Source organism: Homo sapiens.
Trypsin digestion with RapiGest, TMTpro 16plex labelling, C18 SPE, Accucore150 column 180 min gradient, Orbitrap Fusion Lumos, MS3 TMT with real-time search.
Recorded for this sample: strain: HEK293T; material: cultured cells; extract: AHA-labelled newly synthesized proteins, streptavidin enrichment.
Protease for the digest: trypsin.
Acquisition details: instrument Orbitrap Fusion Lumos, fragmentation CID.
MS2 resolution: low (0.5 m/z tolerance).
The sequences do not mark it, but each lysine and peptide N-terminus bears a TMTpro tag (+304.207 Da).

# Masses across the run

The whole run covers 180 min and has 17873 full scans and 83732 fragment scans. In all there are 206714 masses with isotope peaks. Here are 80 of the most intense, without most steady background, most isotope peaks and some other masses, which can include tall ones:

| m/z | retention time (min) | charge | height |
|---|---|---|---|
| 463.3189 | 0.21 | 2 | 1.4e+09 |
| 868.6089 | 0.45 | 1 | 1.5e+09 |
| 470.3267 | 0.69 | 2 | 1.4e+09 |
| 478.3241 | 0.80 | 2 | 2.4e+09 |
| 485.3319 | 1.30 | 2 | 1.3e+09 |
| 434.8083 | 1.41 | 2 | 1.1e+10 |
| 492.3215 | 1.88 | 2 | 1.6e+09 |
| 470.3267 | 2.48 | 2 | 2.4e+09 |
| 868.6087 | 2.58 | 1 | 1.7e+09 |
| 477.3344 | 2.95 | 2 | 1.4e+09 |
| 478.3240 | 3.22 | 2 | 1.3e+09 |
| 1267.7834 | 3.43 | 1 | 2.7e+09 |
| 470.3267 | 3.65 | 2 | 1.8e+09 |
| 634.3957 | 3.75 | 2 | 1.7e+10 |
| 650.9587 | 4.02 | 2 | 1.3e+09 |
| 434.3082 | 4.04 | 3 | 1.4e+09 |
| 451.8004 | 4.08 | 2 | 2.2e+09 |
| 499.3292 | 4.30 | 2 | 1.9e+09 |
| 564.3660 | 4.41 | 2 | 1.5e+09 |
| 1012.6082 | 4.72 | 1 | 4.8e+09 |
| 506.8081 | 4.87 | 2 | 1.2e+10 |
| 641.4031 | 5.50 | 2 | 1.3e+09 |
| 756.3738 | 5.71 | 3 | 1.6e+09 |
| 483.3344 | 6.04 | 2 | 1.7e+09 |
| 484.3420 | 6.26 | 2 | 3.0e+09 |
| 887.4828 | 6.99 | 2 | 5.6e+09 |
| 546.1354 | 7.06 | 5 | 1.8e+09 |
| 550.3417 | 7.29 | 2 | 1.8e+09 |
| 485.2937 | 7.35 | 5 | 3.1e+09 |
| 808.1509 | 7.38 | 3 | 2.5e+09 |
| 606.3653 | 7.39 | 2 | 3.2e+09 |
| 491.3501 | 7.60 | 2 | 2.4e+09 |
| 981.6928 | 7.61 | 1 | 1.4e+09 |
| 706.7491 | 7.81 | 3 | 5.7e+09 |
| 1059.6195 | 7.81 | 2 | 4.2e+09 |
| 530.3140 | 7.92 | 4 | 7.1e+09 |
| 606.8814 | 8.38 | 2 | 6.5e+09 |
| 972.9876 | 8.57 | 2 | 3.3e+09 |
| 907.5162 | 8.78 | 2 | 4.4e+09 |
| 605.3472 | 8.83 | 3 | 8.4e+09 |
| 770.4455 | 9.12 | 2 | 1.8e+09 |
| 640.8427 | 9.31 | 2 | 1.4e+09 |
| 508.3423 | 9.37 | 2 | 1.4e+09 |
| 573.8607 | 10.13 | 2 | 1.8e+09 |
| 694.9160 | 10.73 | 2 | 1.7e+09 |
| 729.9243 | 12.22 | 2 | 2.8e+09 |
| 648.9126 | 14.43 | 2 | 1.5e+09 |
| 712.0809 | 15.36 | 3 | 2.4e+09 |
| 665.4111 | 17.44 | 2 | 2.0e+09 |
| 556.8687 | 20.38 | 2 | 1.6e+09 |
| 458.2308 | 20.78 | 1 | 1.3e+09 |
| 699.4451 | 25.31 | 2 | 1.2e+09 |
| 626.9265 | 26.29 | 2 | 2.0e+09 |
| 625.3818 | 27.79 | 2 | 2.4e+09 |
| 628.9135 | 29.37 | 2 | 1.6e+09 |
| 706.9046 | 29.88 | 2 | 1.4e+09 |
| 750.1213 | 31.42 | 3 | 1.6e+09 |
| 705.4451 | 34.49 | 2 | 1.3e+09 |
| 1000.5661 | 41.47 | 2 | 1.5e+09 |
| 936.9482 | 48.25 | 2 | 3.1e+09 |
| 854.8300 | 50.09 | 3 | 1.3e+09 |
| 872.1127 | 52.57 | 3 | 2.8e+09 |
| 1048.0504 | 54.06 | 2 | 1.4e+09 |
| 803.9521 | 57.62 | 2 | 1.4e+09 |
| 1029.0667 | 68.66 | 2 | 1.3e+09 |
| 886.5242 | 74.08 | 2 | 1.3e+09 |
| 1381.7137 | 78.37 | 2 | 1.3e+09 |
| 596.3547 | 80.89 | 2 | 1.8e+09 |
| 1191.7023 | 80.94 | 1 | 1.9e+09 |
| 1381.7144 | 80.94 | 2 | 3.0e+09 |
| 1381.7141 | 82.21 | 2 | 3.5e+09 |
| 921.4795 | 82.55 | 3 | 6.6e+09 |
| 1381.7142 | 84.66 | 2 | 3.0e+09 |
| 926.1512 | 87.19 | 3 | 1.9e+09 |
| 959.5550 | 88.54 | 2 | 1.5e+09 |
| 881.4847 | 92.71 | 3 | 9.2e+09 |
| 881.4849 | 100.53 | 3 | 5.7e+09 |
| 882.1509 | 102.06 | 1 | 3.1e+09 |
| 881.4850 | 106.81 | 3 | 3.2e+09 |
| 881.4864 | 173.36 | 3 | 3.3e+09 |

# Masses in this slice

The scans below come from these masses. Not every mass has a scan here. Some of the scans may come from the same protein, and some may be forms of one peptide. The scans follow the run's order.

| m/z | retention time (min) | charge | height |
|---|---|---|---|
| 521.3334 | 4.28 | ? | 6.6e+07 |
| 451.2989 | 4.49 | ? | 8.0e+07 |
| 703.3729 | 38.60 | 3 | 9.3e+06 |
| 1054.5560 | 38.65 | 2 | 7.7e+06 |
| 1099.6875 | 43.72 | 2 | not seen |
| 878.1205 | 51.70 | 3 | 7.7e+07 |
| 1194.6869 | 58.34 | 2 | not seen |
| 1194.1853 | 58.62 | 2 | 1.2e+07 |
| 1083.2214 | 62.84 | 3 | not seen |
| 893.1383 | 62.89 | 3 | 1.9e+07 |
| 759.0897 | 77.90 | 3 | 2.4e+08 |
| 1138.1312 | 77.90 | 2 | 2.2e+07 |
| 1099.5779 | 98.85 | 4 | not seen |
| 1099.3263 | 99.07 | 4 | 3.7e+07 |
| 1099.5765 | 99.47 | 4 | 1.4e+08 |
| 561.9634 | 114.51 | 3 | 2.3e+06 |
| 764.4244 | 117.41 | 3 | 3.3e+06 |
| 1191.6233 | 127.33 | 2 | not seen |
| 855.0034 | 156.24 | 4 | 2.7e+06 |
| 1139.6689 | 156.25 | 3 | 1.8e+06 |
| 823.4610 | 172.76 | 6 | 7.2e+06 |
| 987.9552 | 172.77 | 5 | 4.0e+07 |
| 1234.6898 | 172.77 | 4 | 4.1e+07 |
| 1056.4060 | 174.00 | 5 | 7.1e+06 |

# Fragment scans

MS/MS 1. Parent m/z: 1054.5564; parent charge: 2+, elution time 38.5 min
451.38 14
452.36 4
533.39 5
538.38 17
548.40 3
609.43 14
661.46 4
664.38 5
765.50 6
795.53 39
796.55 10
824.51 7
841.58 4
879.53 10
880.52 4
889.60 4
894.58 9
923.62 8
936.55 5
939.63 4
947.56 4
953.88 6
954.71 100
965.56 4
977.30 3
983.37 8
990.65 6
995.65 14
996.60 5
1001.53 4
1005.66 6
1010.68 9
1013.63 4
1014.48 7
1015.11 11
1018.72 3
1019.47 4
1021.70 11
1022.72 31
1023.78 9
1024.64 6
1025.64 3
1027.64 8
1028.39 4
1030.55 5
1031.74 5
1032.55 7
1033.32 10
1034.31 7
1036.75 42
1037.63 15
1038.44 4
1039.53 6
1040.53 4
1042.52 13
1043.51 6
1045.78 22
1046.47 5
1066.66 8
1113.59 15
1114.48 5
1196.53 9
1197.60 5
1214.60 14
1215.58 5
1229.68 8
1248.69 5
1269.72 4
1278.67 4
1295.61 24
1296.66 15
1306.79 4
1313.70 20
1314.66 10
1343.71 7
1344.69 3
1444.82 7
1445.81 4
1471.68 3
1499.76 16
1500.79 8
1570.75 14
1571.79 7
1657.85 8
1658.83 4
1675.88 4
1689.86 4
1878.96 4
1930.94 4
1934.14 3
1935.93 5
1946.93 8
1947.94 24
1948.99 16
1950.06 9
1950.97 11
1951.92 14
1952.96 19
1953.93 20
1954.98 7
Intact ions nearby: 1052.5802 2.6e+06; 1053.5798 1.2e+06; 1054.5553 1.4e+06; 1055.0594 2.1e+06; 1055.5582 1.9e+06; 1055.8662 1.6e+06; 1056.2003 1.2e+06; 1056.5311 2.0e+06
What each peak is: {"y1+ +K": 451.38, "y2+ +S": 538.38, "y3+ +A": 609.43, "y4+ +W": 795.53, "y5+ +V": 894.58, "y6+ +T": 995.65, "y7+ +A": 1066.66, "y8+ +Y": 1229.68, "y9+ +N": 1343.71, "y10+ +T": 1444.82, "y12+ +NM": 1689.86, "b2+ +NN": 533.39, "b3+ +M": 664.38, "b4+ +T": 765.50, "b5+ +N": 879.53, "b6+ +Y": 1042.52, "b7+ +A": 1113.59, "b8+ +T": 1214.60, "b9+ +V": 1313.70, "b10+ +W": 1499.76, "b11+ +A": 1570.75, "b12+ +S": 1657.85, "b8-H2O+": 1196.53, "b9-H2O+": 1295.61, "prec-H2O++": 1045.78, "y1+ 13C": 452.36, "y4+ 13C": 796.55, "b5+ 13C": 880.52, "y6+ 13C": 996.60, "b6+ 13C": 1043.51, "b7+ 13C": 1114.48, "b8+ 13C": 1215.58, "b9+ 13C": 1314.66, "y9+ 13C": 1344.69, "y10+ 13C": 1445.81, "b10+ 13C": 1500.79, "b11+ 13C": 1571.79, "b12+ 13C": 1658.83}
Match: NNMTNYATVWASK, high
Protein: ATP-dependent RNA helicase A (DHX9, Q08211)

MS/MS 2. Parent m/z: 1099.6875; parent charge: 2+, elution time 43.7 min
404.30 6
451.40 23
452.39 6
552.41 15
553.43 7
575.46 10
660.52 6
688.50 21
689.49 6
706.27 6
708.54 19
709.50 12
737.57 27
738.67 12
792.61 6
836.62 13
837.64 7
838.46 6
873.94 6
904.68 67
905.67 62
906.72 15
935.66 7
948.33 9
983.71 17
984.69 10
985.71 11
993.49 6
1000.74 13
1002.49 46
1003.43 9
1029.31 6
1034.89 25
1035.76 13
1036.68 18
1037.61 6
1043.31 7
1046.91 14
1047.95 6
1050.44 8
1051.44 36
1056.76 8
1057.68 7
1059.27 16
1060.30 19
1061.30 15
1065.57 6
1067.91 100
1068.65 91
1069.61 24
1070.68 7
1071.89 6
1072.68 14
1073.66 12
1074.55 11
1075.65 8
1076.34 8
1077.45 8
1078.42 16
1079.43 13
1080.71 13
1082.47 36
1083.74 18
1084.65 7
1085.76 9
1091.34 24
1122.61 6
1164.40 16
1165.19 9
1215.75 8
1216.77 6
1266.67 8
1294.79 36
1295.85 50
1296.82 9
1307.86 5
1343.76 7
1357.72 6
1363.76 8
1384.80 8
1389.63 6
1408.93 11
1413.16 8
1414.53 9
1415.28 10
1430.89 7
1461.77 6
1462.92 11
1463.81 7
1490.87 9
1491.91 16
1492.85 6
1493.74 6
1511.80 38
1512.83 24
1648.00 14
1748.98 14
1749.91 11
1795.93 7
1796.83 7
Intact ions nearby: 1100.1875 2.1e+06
What each peak is: {"y1+ +K": 451.40, "y2+ +T": 552.41, "y4+ +GV": 708.54, "y6+ +PV": 904.68, "y9+ +DPV": 1215.75, "b1+ +K": 737.57, "b2+ +V": 836.62, "b3+ +F": 983.71, "b6+ +DPV": 1294.79, "b8+ +PV": 1490.87, "y7-H2O+": 985.71, "y8-NH3+": 1083.74, "b4-H2O+": 1080.71, "y1+ 13C": 452.39, "y2+ 13C": 553.43, "b1+ 13C": 738.67, "b2+ 13C": 837.64, "b3+ 13C": 984.69, "y8-NH3+ 13C": 1084.65, "y9+ 13C": 1216.77}
Match: KVFDPVPVGVTK, high
Protein: ATP-dependent RNA helicase A (DHX9, Q08211)

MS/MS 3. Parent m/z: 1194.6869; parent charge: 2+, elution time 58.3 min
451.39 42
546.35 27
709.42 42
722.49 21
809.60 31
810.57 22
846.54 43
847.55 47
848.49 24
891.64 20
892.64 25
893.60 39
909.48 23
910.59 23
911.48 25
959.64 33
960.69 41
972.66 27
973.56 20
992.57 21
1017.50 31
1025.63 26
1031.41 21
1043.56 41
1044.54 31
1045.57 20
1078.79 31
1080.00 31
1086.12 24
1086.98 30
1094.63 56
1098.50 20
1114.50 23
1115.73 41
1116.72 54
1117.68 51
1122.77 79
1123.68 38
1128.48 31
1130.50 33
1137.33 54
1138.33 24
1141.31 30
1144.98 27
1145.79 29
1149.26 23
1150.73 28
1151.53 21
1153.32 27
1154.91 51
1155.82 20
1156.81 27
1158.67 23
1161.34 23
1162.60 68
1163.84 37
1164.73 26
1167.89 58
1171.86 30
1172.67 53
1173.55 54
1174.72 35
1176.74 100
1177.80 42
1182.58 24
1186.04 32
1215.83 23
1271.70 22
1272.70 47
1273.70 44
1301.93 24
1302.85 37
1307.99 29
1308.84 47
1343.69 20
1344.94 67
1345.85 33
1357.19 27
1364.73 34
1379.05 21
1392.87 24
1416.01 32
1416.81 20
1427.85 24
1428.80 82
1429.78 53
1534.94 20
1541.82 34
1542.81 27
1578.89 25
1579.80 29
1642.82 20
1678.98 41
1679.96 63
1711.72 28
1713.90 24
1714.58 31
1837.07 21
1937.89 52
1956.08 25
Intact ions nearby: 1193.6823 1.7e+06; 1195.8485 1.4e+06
What each peak is: {"y1+ +K": 451.39, "y4+ +GLT": 722.49, "y5+ +S": 809.60, "y6+ +Y": 972.66, "y7+ +A": 1043.56, "y8+ +E": 1172.67, "y9+ +V": 1271.70, "y11+ +GV": 1427.85, "b2+ +QL": 546.35, "b3+ +Y": 709.42, "b4+ +H": 846.54, "b5+ +L": 959.64, "b7+ +GV": 1115.73, "b9+ +VE": 1343.69, "y7-H2O+": 1025.63, "b7-NH3+": 1098.50, "y6+ 13C": 973.56, "y7+ 13C": 1044.54}
Match: QLYHLGVVEAYSGLTK with an M+2 precursor, fairly high
Protein: ATP-dependent RNA helicase A (DHX9, Q08211)

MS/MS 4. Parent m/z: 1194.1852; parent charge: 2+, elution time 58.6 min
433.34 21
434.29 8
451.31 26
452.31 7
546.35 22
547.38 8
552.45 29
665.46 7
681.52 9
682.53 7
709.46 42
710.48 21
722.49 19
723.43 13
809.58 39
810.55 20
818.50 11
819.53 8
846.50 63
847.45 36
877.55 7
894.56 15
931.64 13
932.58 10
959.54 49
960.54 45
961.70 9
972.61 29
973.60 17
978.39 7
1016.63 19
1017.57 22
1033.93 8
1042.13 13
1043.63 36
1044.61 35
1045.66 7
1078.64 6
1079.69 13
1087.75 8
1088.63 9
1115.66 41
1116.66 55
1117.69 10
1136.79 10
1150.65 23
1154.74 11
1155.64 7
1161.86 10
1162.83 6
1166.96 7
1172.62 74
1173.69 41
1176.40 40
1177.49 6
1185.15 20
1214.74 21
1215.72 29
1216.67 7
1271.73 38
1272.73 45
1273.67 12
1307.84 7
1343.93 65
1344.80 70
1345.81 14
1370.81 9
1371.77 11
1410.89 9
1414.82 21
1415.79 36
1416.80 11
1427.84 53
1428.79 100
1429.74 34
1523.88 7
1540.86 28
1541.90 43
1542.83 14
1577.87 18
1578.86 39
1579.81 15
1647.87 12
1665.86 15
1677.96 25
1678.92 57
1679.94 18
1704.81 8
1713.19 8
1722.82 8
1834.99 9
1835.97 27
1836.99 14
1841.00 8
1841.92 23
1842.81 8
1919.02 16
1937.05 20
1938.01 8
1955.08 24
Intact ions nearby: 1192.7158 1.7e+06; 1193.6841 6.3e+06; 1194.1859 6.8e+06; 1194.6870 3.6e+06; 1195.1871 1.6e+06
What each peak is: {"y1+ +K": 451.31, "y2+ +T": 552.45, "y3+ +L": 665.46, "y4+ +G": 722.49, "y5+ +S": 809.58, "y6+ +Y": 972.61, "y7+ +A": 1043.63, "y8+ +E": 1172.62, "y9+ +V": 1271.73, "y10+ +V": 1370.81, "y11+ +G": 1427.84, "y12+ +L": 1540.86, "y13+ +H": 1677.96, "y14+ +Y": 1841.00, "b1+ +Q": 433.34, "b2+ +L": 546.35, "b3+ +Y": 709.46, "b4+ +H": 846.50, "b5+ +L": 959.54, "b6+ +G": 1016.63, "b7+ +V": 1115.66, "b8+ +V": 1214.74, "b9+ +E": 1343.93, "b10+ +A": 1414.82, "b11+ +Y": 1577.87, "b14+ +SGL": 1834.99, "y12-NH3+": 1523.88, "y15-NH3+": 1937.05, "b12-NH3+": 1647.87, "b13-NH3+": 1704.81, "b15-NH3+": 1919.02, "a3+": 681.52, "a4+": 818.50, "a5+": 931.64, "a7+": 1087.75, "y1+ 13C": 452.31, "b2+ 13C": 547.38, "b3+ 13C": 710.48, "y5+ 13C": 810.55, "b4+ 13C": 847.45, "y6+ 13C": 973.60, "y8+ 13C": 1173.69, "y15-NH3+ 13C": 1938.01}
Match: QLYHLGVVEAYSGLTK with an M+1 precursor, high
Protein: ATP-dependent RNA helicase A (DHX9, Q08211)

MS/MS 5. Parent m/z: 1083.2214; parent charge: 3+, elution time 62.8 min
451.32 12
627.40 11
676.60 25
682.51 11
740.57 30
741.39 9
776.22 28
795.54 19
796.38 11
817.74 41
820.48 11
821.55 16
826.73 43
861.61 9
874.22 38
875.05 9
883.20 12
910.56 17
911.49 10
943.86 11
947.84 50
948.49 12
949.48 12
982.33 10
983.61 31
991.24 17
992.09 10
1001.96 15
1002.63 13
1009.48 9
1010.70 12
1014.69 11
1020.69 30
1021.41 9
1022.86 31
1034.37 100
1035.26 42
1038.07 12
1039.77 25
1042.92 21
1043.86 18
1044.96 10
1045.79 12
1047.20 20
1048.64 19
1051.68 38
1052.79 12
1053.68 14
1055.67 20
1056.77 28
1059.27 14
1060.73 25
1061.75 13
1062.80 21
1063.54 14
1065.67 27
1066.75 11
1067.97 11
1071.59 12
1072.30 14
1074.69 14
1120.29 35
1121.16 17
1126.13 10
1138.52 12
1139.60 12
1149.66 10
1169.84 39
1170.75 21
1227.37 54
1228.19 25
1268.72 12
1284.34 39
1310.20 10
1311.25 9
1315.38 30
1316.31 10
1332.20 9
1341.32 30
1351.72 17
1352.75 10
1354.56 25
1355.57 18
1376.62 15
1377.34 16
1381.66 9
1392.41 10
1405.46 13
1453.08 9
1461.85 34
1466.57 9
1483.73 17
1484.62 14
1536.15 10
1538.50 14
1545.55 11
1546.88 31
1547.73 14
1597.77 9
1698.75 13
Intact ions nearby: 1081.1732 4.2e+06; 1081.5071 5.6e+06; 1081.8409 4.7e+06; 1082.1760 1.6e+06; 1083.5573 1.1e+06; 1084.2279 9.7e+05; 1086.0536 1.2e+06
What each peak is: {"y7+": 682.51, "y8+ +L": 795.54, "y9+ +D": 910.56, "y10+ +V": 1009.48, "y11+ +E": 1138.52, "y13+ +SE": 1354.56, "y14+ +E": 1483.73, "b6+": 1351.72, "b6++": 676.60, "b7++ +Q": 740.57, "b8++ +A": 776.22, "b9++ +T": 826.73, "b10++ +L": 883.20, "b11++ +E": 947.84, "b12++ +S": 991.24, "b13++ +E": 1055.67, "b14++ +E": 1120.29, "b15++ +V": 1169.84, "b16++ +D": 1227.37, "y8+ 13C": 796.38, "y9+ 13C": 911.49, "b6+ 13C": 1352.75, "y13+ 13C": 1355.57, "y14+ 13C": 1484.62}
Match: KEEQEVQATLESEEVDLNAGLHGN, high
Protein: ATP-dependent RNA helicase A (DHX9, Q08211)

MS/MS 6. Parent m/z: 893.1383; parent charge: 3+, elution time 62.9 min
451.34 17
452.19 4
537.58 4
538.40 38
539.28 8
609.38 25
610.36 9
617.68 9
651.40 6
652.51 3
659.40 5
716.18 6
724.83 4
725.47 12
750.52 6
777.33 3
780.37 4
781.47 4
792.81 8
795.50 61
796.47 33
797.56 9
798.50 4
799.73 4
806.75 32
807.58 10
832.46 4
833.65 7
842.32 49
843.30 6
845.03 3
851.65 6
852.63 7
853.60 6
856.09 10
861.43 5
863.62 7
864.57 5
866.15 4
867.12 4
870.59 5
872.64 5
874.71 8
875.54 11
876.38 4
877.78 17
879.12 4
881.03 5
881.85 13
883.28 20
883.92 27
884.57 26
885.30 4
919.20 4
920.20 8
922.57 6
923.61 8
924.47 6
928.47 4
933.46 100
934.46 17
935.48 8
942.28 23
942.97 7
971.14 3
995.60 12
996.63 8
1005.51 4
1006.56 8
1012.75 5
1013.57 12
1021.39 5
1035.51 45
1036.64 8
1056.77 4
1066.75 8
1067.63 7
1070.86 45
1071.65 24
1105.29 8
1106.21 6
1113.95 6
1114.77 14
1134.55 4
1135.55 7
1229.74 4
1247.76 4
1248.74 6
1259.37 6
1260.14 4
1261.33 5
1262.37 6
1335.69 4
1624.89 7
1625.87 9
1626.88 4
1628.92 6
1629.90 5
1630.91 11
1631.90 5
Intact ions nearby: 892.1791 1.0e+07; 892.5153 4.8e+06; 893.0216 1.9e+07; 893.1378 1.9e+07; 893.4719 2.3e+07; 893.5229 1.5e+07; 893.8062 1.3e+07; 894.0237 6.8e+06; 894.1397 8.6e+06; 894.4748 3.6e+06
Relative to scan 1, this peptide measures about 569.29 Da heavier. Shared peaks include that scan's y1+, y2+, y3+, y4+, y6+, y7+ and y8+.
What each peak is: {"y1+ +K": 451.34, "y2+ +S": 538.40, "y3+ +A": 609.38, "y4+ +W": 795.50, "y6+ +TV": 995.60, "y7+ +A": 1066.75, "y8+ +Y": 1229.74, "y14++": 971.14, "y15++ +A": 1006.56, "b8++": 617.68, "b11++ +TNY": 806.75, "b12++ +A": 842.32, "b14++ +TV": 942.28, "b15++ +W": 1035.51, "b16++ +A": 1070.86, "b13-NH3++ or b13-H2O++": 883.92, "b14-H2O++ or b14-NH3++": 933.46, "y1+ 13C": 452.19, "y2+ 13C": 539.28, "y3+ 13C": 610.36, "y4+ 13C": 796.47, "y6+ 13C": 996.63}
Match: LFTAHNNMTNYATVWASK, high
Protein: ATP-dependent RNA helicase A (DHX9, Q08211)

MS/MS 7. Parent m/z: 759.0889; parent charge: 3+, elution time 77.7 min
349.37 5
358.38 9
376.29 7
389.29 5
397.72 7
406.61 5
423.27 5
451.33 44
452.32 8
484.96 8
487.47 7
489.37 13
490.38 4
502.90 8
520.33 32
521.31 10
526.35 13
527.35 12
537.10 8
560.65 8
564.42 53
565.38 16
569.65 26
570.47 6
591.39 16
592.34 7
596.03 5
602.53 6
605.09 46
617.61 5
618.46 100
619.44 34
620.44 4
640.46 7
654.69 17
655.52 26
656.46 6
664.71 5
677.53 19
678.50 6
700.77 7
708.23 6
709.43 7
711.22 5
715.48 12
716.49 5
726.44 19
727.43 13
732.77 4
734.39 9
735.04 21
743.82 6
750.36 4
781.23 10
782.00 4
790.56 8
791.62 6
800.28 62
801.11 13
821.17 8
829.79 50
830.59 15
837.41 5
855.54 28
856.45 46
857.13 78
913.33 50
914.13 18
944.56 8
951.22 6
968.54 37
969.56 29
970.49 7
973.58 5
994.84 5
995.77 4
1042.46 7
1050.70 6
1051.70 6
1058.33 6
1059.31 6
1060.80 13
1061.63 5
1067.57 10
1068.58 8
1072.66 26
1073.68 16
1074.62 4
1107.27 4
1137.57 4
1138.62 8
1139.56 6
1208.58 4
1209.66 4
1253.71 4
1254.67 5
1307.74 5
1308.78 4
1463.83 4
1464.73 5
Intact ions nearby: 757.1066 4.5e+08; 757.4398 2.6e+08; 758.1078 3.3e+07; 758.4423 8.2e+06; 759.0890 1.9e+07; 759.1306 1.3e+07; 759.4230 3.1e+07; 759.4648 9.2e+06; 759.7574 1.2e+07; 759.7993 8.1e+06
What each peak is: {"y3+ +TLR": 389.29, "y4+ +H": 526.35, "y5+ +E": 655.52, "y6+ +A": 726.44, "y7+ +E": 855.54, "y8+ +I": 968.54, "y8++": 484.96, "y9+ +V": 1067.57, "y10+ +A": 1138.62, "y11+ +D": 1253.71, "y13+ +PL": 1463.83, "y14++ +P": 781.23, "y15++ +P": 829.79, "b1+ +A": 376.29, "b2+ +I": 489.37, "b3+ +E": 618.46, "b4+ +P": 715.48, "b4++": 358.38, "b9++": 605.09, "b10+ +V": 1307.74, "b10++": 654.69, "y6-NH3+": 709.43, "y10++ or b8++": 569.65, "b2+ 13C": 490.38, "b3+ 13C": 619.44, "y5+ 13C": 656.46, "b4+ 13C": 716.49, "y9+ 13C": 1068.58, "y10+ 13C": 1139.56, "b10+ 13C": 1308.78}
Match: AIEPPPLDAVIEAEHTLR, high
Protein: ATP-dependent RNA helicase A (DHX9, Q08211)

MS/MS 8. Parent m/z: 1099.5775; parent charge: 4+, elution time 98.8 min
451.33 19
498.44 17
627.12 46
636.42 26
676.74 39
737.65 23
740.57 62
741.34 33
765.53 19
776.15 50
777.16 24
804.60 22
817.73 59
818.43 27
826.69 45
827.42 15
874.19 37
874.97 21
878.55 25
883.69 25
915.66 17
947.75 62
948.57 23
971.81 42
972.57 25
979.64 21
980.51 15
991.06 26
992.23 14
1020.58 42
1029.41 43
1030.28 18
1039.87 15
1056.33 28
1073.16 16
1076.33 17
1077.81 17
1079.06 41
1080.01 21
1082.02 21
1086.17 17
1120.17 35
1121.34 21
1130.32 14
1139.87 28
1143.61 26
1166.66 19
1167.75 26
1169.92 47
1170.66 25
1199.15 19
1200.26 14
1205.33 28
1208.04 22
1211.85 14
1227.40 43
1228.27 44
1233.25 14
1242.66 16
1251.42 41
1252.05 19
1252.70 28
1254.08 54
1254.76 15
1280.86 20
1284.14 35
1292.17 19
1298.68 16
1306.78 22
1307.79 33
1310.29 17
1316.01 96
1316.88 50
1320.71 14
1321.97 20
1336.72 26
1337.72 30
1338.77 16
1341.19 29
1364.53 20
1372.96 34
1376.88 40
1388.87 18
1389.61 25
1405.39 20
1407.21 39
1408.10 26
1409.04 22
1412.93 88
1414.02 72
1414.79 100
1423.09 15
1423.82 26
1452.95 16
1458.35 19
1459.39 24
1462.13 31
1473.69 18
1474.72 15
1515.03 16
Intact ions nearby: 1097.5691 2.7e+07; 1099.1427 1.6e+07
Against scan 5, the neutral mass is about 1147.64 Da heavier. Recurring here: scan 5's b7++, b8++, b9++, b11++, b12++, b14++, b15++ and b16++.
What each peak is: {"y1+ +K": 451.33, "y3+ +NA": 636.42, "y4+ +E": 765.53, "y5+ +L": 878.55, "y6+ +T": 979.64, "y9+ +GNW": 1336.72, "y10+ +H": 1473.69, "y15++": 971.81, "y16++ +D": 1029.41, "y17++ +V": 1079.06, "y18++ +E": 1143.61, "y19++ +E": 1208.04, "y20++ +S": 1251.42, "y22++ +LE": 1372.96, "b3++ +KEE": 498.44, "b5+ +QE": 1252.70, "b5++": 627.12, "b6++ +V": 676.74, "b7++ +Q": 740.57, "b8++ +A": 776.15, "b9++ +T": 826.69, "b11++ +LE": 947.75, "b12++ +S": 991.06, "b14++ +EE": 1120.17, "b15++ +V": 1169.92, "b16++ +D": 1227.40, "b17++ +L": 1284.14, "b18++ +N(deam)": 1341.19, "b19++ +A": 1376.88, "b20++ +G": 1405.39, "b21++ +L": 1462.13, "b28+++": 1254.08, "b1+ or y10++": 737.65, "y14++ or y22+++": 915.66, "b22+++ or y16-H2O++": 1020.58, "y21++ or b30+++": 1316.01, "y6+ 13C": 980.51, "y10+ 13C": 1474.72}
Match: KEEQEVQATLESEEVDLN(deam)AGLHGNWTLENAK, low / KEEQEVQATLESEEVDLNAGLHGN(deam)WTLENAK, very low
Localization is not certain.
Protein: ATP-dependent RNA helicase A (DHX9, Q08211)

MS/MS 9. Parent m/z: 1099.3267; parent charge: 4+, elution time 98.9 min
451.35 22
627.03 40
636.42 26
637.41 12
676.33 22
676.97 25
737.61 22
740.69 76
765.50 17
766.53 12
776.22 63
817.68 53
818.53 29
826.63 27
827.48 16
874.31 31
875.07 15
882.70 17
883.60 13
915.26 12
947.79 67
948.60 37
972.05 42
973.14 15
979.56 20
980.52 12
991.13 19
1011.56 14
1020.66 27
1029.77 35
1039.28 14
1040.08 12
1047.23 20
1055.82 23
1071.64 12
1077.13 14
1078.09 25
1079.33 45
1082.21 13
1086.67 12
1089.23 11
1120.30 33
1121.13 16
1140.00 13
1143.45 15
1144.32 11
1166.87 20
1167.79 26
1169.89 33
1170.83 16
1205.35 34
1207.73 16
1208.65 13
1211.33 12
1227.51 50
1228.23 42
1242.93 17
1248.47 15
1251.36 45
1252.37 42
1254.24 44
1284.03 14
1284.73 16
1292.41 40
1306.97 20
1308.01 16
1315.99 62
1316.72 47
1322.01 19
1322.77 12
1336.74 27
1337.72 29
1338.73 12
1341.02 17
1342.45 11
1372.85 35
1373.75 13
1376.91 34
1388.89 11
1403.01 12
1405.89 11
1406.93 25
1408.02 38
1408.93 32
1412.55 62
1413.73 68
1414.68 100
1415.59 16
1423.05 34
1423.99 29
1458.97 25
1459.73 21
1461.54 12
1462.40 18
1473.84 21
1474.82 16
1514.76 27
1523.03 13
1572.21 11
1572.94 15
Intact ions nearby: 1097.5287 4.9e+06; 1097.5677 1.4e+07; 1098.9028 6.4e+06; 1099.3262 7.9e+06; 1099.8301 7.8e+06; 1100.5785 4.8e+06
Against scan 5, this peptide measures about 1146.64 Da heavier. Shared peaks include that scan's b8++, b9++, b11++, b12++, b13++, b14++, b15++ and b16++.
What each peak is: {"y1+ +K": 451.35, "y3+ +NA": 636.42, "y4+ +E": 765.50, "y6+ +TL": 979.56, "y9+ +GNW": 1336.74, "y10+ +H": 1473.84, "y18++": 1143.45, "y19++ +E": 1207.73, "y20++ +S": 1251.36, "y21++ +E": 1315.99, "y23++ +TL": 1423.05, "b5++": 627.03, "b7++ +VQ": 740.69, "b8++ +A": 776.22, "b9++ +T": 826.63, "b11++ +LE": 947.79, "b12++ +S": 991.13, "b13++ +E": 1055.82, "b14++ +E": 1120.30, "b15++ +V": 1169.89, "b16++ +D": 1227.51, "b17++ +L": 1284.03, "b18++ +N": 1341.02, "b21++ +AGL": 1461.54, "b1+ or y10++": 737.61, "y14++ or y22+++": 915.26, "y3+ 13C": 637.41, "y6+ 13C": 980.52, "y10+ 13C": 1474.82}
Match: KEEQEVQATLESEEVDLNAGLHGNWTLENAK, high
Protein: ATP-dependent RNA helicase A (DHX9, Q08211)

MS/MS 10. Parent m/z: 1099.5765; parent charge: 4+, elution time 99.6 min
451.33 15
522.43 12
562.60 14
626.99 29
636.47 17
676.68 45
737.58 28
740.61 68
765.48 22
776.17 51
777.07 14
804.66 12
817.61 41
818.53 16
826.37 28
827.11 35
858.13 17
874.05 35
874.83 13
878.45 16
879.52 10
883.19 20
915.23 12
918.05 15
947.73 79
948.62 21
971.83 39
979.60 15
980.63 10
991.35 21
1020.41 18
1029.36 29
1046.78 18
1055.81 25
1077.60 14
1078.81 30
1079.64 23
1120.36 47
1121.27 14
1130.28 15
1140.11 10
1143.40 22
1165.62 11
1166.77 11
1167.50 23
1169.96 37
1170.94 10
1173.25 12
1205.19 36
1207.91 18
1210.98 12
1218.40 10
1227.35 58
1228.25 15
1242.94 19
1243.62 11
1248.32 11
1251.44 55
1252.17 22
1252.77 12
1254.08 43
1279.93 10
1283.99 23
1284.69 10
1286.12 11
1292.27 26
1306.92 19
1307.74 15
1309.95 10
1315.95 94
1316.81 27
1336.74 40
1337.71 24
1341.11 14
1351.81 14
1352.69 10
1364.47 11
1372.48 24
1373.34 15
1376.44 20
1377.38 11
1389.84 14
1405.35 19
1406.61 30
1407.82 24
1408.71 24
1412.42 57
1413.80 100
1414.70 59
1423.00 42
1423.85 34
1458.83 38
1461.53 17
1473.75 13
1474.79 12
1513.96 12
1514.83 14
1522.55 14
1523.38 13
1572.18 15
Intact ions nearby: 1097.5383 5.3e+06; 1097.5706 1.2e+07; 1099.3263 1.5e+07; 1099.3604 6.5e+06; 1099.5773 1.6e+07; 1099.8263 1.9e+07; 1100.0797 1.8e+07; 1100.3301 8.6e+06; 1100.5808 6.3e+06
Compared with scan 9, the neutral mass is about 1.00 Da heavier. Recurring here: that scan's y1+, y3+, y4+, y6+, y9+, y10+, y20++ and y23++.
What each peak is: {"y1+ +K": 451.33, "y2+ +A": 522.43, "y3+ +N": 636.47, "y4+ +E": 765.48, "y5+ +L": 878.45, "y6+ +T": 979.60, "y7+ +W": 1165.62, "y9+ +GN": 1336.74, "y10+ +H": 1473.75, "y13++ +AGL": 858.13, "y15++ +LN(deam)": 971.83, "y20++": 1251.44, "y23++ +TLE": 1423.00, "y24++ +A": 1458.83, "b4++": 562.60, "b5+ +E": 1252.77, "b5++": 626.99, "b6+ +V": 1351.81, "b6++": 676.68, "b7++ +Q": 740.61, "b8++ +A": 776.17, "b10++ +TL": 883.19, "b11++ +E": 947.73, "b13++ +SE": 1055.81, "b14++ +E": 1120.36, "b15++ +V": 1169.96, "b16++ +D": 1227.35, "b17++ +L": 1283.99, "b18++ +N(deam)": 1341.11, "b20++ +AG": 1405.35, "b28+++": 1254.08, "b1+ or y10++": 737.58, "b30+++ or y21++": 1315.95, "y5+ 13C": 879.52, "y6+ 13C": 980.63, "y9+ 13C": 1337.71, "b6+ 13C": 1352.69, "y10+ 13C": 1474.79}
Match: KEEQEVQATLESEEVDLN(deam)AGLHGNWTLENAK, medium / KEEQEVQATLESEEVDLNAGLHGNWTLENAK with an M+1 precursor, very low
Protein: ATP-dependent RNA helicase A (DHX9, Q08211)

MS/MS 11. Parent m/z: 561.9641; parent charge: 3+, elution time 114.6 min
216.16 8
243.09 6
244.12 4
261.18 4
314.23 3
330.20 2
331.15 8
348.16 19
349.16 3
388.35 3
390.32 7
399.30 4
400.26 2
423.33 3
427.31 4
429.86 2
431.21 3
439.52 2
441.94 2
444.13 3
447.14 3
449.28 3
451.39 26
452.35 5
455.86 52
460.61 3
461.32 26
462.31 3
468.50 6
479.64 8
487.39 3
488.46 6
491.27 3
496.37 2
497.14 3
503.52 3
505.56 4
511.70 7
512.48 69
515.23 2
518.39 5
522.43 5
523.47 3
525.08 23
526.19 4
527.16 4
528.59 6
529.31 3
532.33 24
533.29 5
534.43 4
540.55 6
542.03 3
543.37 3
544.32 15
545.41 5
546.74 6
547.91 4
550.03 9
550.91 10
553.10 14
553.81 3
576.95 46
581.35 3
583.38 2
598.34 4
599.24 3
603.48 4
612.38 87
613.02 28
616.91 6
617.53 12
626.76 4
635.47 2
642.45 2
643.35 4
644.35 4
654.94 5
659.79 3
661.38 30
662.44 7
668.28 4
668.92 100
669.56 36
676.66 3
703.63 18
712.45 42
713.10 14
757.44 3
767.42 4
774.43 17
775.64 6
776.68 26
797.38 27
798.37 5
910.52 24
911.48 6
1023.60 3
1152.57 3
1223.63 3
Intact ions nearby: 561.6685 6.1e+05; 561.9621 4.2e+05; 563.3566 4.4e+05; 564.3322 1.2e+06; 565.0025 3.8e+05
What each peak is: {"y2+ +QN": 261.18, "y3+ +S": 348.16, "y4+ +I": 461.32, "y5+ +A": 532.33, "y6+ +E": 661.38, "y7+ +L": 774.43, "b2+ +FE": 581.35, "b4+ +SE": 797.38, "b5+ +I": 910.52, "b5++": 455.86, "b6+ +L": 1023.60, "b6++": 512.48, "b7+ +E": 1152.57, "b7++": 576.95, "b8+ +A": 1223.63, "b8++": 612.38, "b9++ +I": 668.92, "b10++ +S": 712.45, "b11++ +Q": 776.68, "y2-H2O+": 243.09, "y3-H2O+": 330.20, "y5-NH3+": 515.23, "b10-H2O++": 703.63, "y4+ 13C": 462.31, "y5+ 13C": 533.29, "y6+ 13C": 662.44, "b4+ 13C": 798.37, "b5+ 13C": 911.48}
Match: FESEILEAISQN, high
Protein: ATP-dependent RNA helicase A (DHX9, Q08211)

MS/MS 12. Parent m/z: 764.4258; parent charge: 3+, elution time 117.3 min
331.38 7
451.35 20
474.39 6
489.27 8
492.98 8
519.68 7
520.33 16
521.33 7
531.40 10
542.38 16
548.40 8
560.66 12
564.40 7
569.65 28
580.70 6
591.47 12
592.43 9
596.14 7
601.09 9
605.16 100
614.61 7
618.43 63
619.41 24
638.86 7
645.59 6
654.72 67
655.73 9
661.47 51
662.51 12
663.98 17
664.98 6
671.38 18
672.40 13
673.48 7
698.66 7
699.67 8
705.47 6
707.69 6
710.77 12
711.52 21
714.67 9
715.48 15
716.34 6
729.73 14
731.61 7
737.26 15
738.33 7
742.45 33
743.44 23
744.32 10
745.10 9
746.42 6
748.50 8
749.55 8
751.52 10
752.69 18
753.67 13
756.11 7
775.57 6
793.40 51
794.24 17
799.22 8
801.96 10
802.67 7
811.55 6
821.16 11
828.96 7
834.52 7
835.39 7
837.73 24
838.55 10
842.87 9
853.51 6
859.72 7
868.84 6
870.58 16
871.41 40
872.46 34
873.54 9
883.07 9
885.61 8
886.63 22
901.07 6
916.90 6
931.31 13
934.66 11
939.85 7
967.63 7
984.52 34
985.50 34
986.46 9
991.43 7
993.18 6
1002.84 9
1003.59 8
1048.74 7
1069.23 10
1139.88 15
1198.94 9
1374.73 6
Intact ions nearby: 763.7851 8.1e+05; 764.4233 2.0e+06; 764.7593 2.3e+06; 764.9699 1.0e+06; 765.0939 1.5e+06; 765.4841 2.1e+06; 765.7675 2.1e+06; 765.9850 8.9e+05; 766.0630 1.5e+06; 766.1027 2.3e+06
Relative to scan 7, this peptide measures about 16.01 Da heavier. The peaks in common include that scan's b2+, b3+, b4+, b9++ and b10++. Shifted by that mass: that scan's y4+ to 542.38, y5+ to 671.38, y6+ to 742.45, y7+ to 871.41, y8+ to 984.52.
What each peak is: {"y4+": 542.38, "y5+ +E": 671.38, "y6+ +A": 742.45, "y7+ +E": 871.41, "y8+ +I": 984.52, "y8++": 492.98, "y15++": 837.73, "b2+ +AI": 489.27, "b3+ +E": 618.43, "b4+ +P": 715.48, "b9++": 605.16, "b10++ +V": 654.72, "b12++ +IE": 775.57, "b16++": 1002.84, "y7-H2O+": 853.51, "b13-H2O++": 801.96, "b3+ 13C": 619.41, "b4+ 13C": 716.34}
Match: AIEPPPLDAVIEAEH(ox)TLR, medium
Protein: ATP-dependent RNA helicase A (DHX9, Q08211), if the peptide is right

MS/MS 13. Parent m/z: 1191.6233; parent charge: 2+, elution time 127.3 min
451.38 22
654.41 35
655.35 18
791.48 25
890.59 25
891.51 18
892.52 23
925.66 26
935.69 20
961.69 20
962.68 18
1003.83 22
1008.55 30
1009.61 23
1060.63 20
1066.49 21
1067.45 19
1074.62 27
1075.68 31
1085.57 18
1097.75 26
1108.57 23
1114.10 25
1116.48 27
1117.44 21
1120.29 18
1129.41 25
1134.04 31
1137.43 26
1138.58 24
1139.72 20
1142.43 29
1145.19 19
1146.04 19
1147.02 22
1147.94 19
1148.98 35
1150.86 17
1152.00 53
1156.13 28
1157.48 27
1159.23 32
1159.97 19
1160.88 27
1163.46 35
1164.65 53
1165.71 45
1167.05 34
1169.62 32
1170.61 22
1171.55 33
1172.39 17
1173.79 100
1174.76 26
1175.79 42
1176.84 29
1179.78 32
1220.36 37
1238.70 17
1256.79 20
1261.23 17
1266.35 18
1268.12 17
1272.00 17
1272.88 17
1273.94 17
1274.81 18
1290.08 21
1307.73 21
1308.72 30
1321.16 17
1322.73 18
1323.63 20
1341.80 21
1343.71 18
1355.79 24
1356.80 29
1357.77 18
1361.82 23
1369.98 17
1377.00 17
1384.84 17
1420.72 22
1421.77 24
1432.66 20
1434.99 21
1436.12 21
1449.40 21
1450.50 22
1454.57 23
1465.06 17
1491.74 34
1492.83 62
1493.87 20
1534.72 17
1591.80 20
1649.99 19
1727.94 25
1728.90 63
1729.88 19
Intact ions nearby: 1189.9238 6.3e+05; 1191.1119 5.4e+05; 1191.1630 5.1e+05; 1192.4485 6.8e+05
What each peak is: {"y9+": 1108.57, "y11+ +LS": 1308.72, "y12+ +L": 1421.77, "y13+ +A": 1492.83, "y14+ +V": 1591.80, "y15+ +H": 1728.90, "b3+ +FSD": 654.41, "b4+ +H": 791.48, "b5+ +V": 890.59, "b6+ +A": 961.69, "b7+ +L": 1074.62, "b9+ +LS": 1274.81, "b12+ +VFQ(deam)": 1649.99, "b8-H2O+": 1169.62, "b9-H2O+": 1256.79, "b10-H2O+": 1355.79, "b3+ 13C": 655.35, "b5+ 13C": 891.51, "b8-H2O+ 13C": 1170.61, "y13+ 13C": 1493.87, "y15+ 13C": 1729.88}
Match: FSDHVALLSVFQ(deam)AWDDAR, very low / FSDHVALLSVFQAWDDAR with an M+1 precursor, very low
A deamidated peptide is hard to tell from a heavier isotope of the unmodified one.
Protein: ATP-dependent RNA helicase A (DHX9, Q08211), if the peptide is right

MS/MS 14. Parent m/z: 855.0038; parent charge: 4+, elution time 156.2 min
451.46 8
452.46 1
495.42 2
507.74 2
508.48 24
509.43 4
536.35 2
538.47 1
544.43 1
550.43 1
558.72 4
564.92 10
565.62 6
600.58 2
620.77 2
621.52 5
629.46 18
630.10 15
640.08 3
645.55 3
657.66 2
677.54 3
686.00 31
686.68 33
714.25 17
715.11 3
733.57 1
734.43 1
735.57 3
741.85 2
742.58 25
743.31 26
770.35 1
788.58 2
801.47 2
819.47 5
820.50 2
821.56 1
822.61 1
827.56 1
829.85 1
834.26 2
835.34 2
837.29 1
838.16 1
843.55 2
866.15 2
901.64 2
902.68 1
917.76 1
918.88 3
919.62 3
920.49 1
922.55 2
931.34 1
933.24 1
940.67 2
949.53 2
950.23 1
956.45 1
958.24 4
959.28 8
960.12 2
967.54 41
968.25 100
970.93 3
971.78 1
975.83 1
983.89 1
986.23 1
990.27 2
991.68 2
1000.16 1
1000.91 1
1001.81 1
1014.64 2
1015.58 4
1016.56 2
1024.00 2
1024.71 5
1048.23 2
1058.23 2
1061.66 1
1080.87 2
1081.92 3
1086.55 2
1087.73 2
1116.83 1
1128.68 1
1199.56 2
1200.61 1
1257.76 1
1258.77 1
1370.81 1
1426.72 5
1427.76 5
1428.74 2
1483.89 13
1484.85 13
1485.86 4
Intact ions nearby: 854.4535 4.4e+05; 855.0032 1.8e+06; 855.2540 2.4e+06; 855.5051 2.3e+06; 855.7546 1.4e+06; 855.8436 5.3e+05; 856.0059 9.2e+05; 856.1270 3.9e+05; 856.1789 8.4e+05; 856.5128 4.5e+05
What each peak is: {"y1+ +K": 451.46, "y2+ +G": 508.48, "y3+ +I": 621.52, "y4+ +N": 735.57, "y6+ +AL": 919.62, "y16++": 967.54, "b7++": 564.92, "b8++ +E": 629.46, "b9++ +I": 686.00, "b10++ +L": 742.58, "b10+ or b25++": 1483.89, "y1+ 13C": 452.46, "y2+ 13C": 509.43, "y6+ 13C": 920.49}
Match: IIQELNLEILPPPEDPSVPVALNIGK, high
Protein: ATP-dependent RNA helicase A (DHX9, Q08211)

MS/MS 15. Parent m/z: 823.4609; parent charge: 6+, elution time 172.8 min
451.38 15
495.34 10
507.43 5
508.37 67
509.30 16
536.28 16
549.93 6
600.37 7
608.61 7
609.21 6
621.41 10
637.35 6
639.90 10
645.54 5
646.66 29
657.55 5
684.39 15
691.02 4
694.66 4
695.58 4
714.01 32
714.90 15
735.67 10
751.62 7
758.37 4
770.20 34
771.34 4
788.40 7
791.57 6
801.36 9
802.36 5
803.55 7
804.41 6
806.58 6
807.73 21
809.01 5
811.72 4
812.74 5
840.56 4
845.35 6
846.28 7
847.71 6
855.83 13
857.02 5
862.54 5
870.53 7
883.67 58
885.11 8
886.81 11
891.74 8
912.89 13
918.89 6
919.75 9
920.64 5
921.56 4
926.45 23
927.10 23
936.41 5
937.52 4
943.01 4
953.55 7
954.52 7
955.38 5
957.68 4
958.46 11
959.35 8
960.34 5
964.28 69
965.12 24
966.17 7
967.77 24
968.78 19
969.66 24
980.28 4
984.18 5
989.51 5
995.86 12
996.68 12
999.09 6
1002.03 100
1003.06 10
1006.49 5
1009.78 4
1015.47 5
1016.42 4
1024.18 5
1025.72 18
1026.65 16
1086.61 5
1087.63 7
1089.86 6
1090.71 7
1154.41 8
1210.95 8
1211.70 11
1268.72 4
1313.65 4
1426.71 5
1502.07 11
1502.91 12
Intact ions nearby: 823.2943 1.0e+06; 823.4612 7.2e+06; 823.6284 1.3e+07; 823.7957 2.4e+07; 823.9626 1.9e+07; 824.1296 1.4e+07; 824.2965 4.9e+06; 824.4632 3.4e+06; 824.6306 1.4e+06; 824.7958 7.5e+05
Relative to scan 14, this peptide measures about 1518.74 Da heavier. The peaks in common include scan 14's y1+, y2+, y3+, y6+ and y16++. Moved by the same mass, divided by the ion's charge: scan 14's b10++ to 1502.07 (b23++ here).
What each peak is: {"y1+ +K": 451.38, "y2+ +G": 508.37, "y3+ +I": 621.41, "y6+ +ALN": 919.75, "y16++": 967.77, "b12++": 855.83, "b13++ +N": 912.89, "b15++ +II": 1025.72, "b18++ +QEL": 1210.95, "b23++": 1502.07, "y2+ 13C": 509.30, "y6+ 13C": 920.64}
Match: VNLSQDLEHQLQNIIQELNLEILPPPEDPSVPVALNIGK, fairly high
Protein: ATP-dependent RNA helicase A (DHX9, Q08211)

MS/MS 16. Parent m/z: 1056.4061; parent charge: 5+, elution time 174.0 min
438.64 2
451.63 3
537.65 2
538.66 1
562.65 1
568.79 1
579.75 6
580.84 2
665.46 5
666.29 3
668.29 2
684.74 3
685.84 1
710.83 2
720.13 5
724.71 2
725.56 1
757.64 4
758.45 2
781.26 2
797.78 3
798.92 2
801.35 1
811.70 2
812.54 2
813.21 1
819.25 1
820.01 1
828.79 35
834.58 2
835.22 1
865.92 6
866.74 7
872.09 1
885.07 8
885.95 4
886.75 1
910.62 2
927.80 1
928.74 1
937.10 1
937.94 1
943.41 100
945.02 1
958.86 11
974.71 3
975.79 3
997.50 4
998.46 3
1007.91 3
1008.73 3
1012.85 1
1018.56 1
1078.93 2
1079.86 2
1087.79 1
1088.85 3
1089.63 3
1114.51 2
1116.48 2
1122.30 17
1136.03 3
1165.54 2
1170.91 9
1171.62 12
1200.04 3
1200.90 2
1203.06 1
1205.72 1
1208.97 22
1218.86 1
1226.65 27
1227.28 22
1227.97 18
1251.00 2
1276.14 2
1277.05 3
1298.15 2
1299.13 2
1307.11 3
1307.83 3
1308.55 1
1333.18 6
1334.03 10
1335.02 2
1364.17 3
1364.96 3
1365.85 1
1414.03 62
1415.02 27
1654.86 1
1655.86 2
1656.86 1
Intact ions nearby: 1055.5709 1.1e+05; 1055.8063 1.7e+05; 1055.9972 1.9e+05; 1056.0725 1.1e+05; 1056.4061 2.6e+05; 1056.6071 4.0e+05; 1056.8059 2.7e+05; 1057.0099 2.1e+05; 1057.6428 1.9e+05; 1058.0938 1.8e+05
What each peak is: {"y1+ +K": 451.63, "y2+ +Q": 579.75, "y3+ +M": 710.83, "y4+ +T": 811.70, "y5+ +Y": 974.71, "y11++": 828.79, "y12++ +L": 885.07, "y13++ +F": 958.86, "y19++": 1226.65, "b12++": 997.50, "b15++ +YIE": 1200.04, "b18++ +TLN": 1364.17, "y2+ 13C": 580.84, "y5+ 13C": 975.79}
Match: ETPFELIEALLKYIETLNVPGAVLVFLPGWN(deam)LIYTMQK with an M+1 precursor, fairly high
Protein: ATP-dependent RNA helicase A (DHX9, Q08211)

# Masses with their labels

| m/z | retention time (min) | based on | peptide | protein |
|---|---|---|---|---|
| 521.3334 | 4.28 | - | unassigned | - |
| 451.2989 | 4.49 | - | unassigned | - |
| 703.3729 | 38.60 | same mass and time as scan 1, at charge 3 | NNMTNYATVWASK | DHX9 |
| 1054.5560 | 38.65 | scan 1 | NNMTNYATVWASK | DHX9 |
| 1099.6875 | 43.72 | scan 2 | KVFDPVPVGVTK | DHX9 |
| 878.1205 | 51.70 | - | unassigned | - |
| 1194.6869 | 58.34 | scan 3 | QLYHLGVVEAYSGLTK with an M+2 precursor | DHX9 |
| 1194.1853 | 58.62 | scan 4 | QLYHLGVVEAYSGLTK with an M+1 precursor | DHX9 |
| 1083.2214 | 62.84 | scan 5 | KEEQEVQATLESEEVDLNAGLHGN | DHX9 |
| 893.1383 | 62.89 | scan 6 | LFTAHNNMTNYATVWASK | DHX9 |
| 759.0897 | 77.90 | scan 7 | AIEPPPLDAVIEAEHTLR | DHX9 |
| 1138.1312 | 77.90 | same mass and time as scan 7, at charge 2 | AIEPPPLDAVIEAEHTLR | DHX9 |
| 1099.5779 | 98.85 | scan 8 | KEEQEVQATLESEEVDLN(deam)AGLHGNWTLENAK (site uncertain) | DHX9 |
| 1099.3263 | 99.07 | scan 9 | KEEQEVQATLESEEVDLNAGLHGNWTLENAK | DHX9 |
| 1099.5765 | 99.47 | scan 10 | KEEQEVQATLESEEVDLN(deam)AGLHGNWTLENAK (modification uncertain) | DHX9 |
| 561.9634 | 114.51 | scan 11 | FESEILEAISQN | DHX9 |
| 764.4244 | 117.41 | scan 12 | AIEPPPLDAVIEAEH(ox)TLR (uncertain) | DHX9, if the peptide is right |
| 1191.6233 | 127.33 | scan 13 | FSDHVALLSVFQ(deam)AWDDAR (only a guess) | DHX9, if the peptide is right |
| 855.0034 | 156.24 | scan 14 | IIQELNLEILPPPEDPSVPVALNIGK | DHX9 |
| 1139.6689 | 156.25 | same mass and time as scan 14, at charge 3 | IIQELNLEILPPPEDPSVPVALNIGK | DHX9 |
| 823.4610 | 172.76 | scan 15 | VNLSQDLEHQLQNIIQELNLEILPPPEDPSVPVALNIGK | DHX9 |
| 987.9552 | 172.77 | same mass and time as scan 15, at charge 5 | VNLSQDLEHQLQNIIQELNLEILPPPEDPSVPVALNIGK | DHX9 |
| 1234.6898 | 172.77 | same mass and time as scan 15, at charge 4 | VNLSQDLEHQLQNIIQELNLEILPPPEDPSVPVALNIGK | DHX9 |
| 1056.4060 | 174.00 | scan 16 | ETPFELIEALLKYIETLNVPGAVLVFLPGWN(deam)LIYTMQK with an M+1 precursor | DHX9 |

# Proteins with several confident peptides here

- Scans 1, 2, 3, 4, 5, 6, 7, 8, 9, 10, 11, 14, 15 and 16: 11 peptides of ATP-dependent RNA helicase A (DHX9, Q08211). These scans cover residues 152-182, 249-264, 276-314, 393-404, 631-668, 697-708, 738-755 and 820-837 of its 1270 residues. Scans 12 and 13 may belong here too.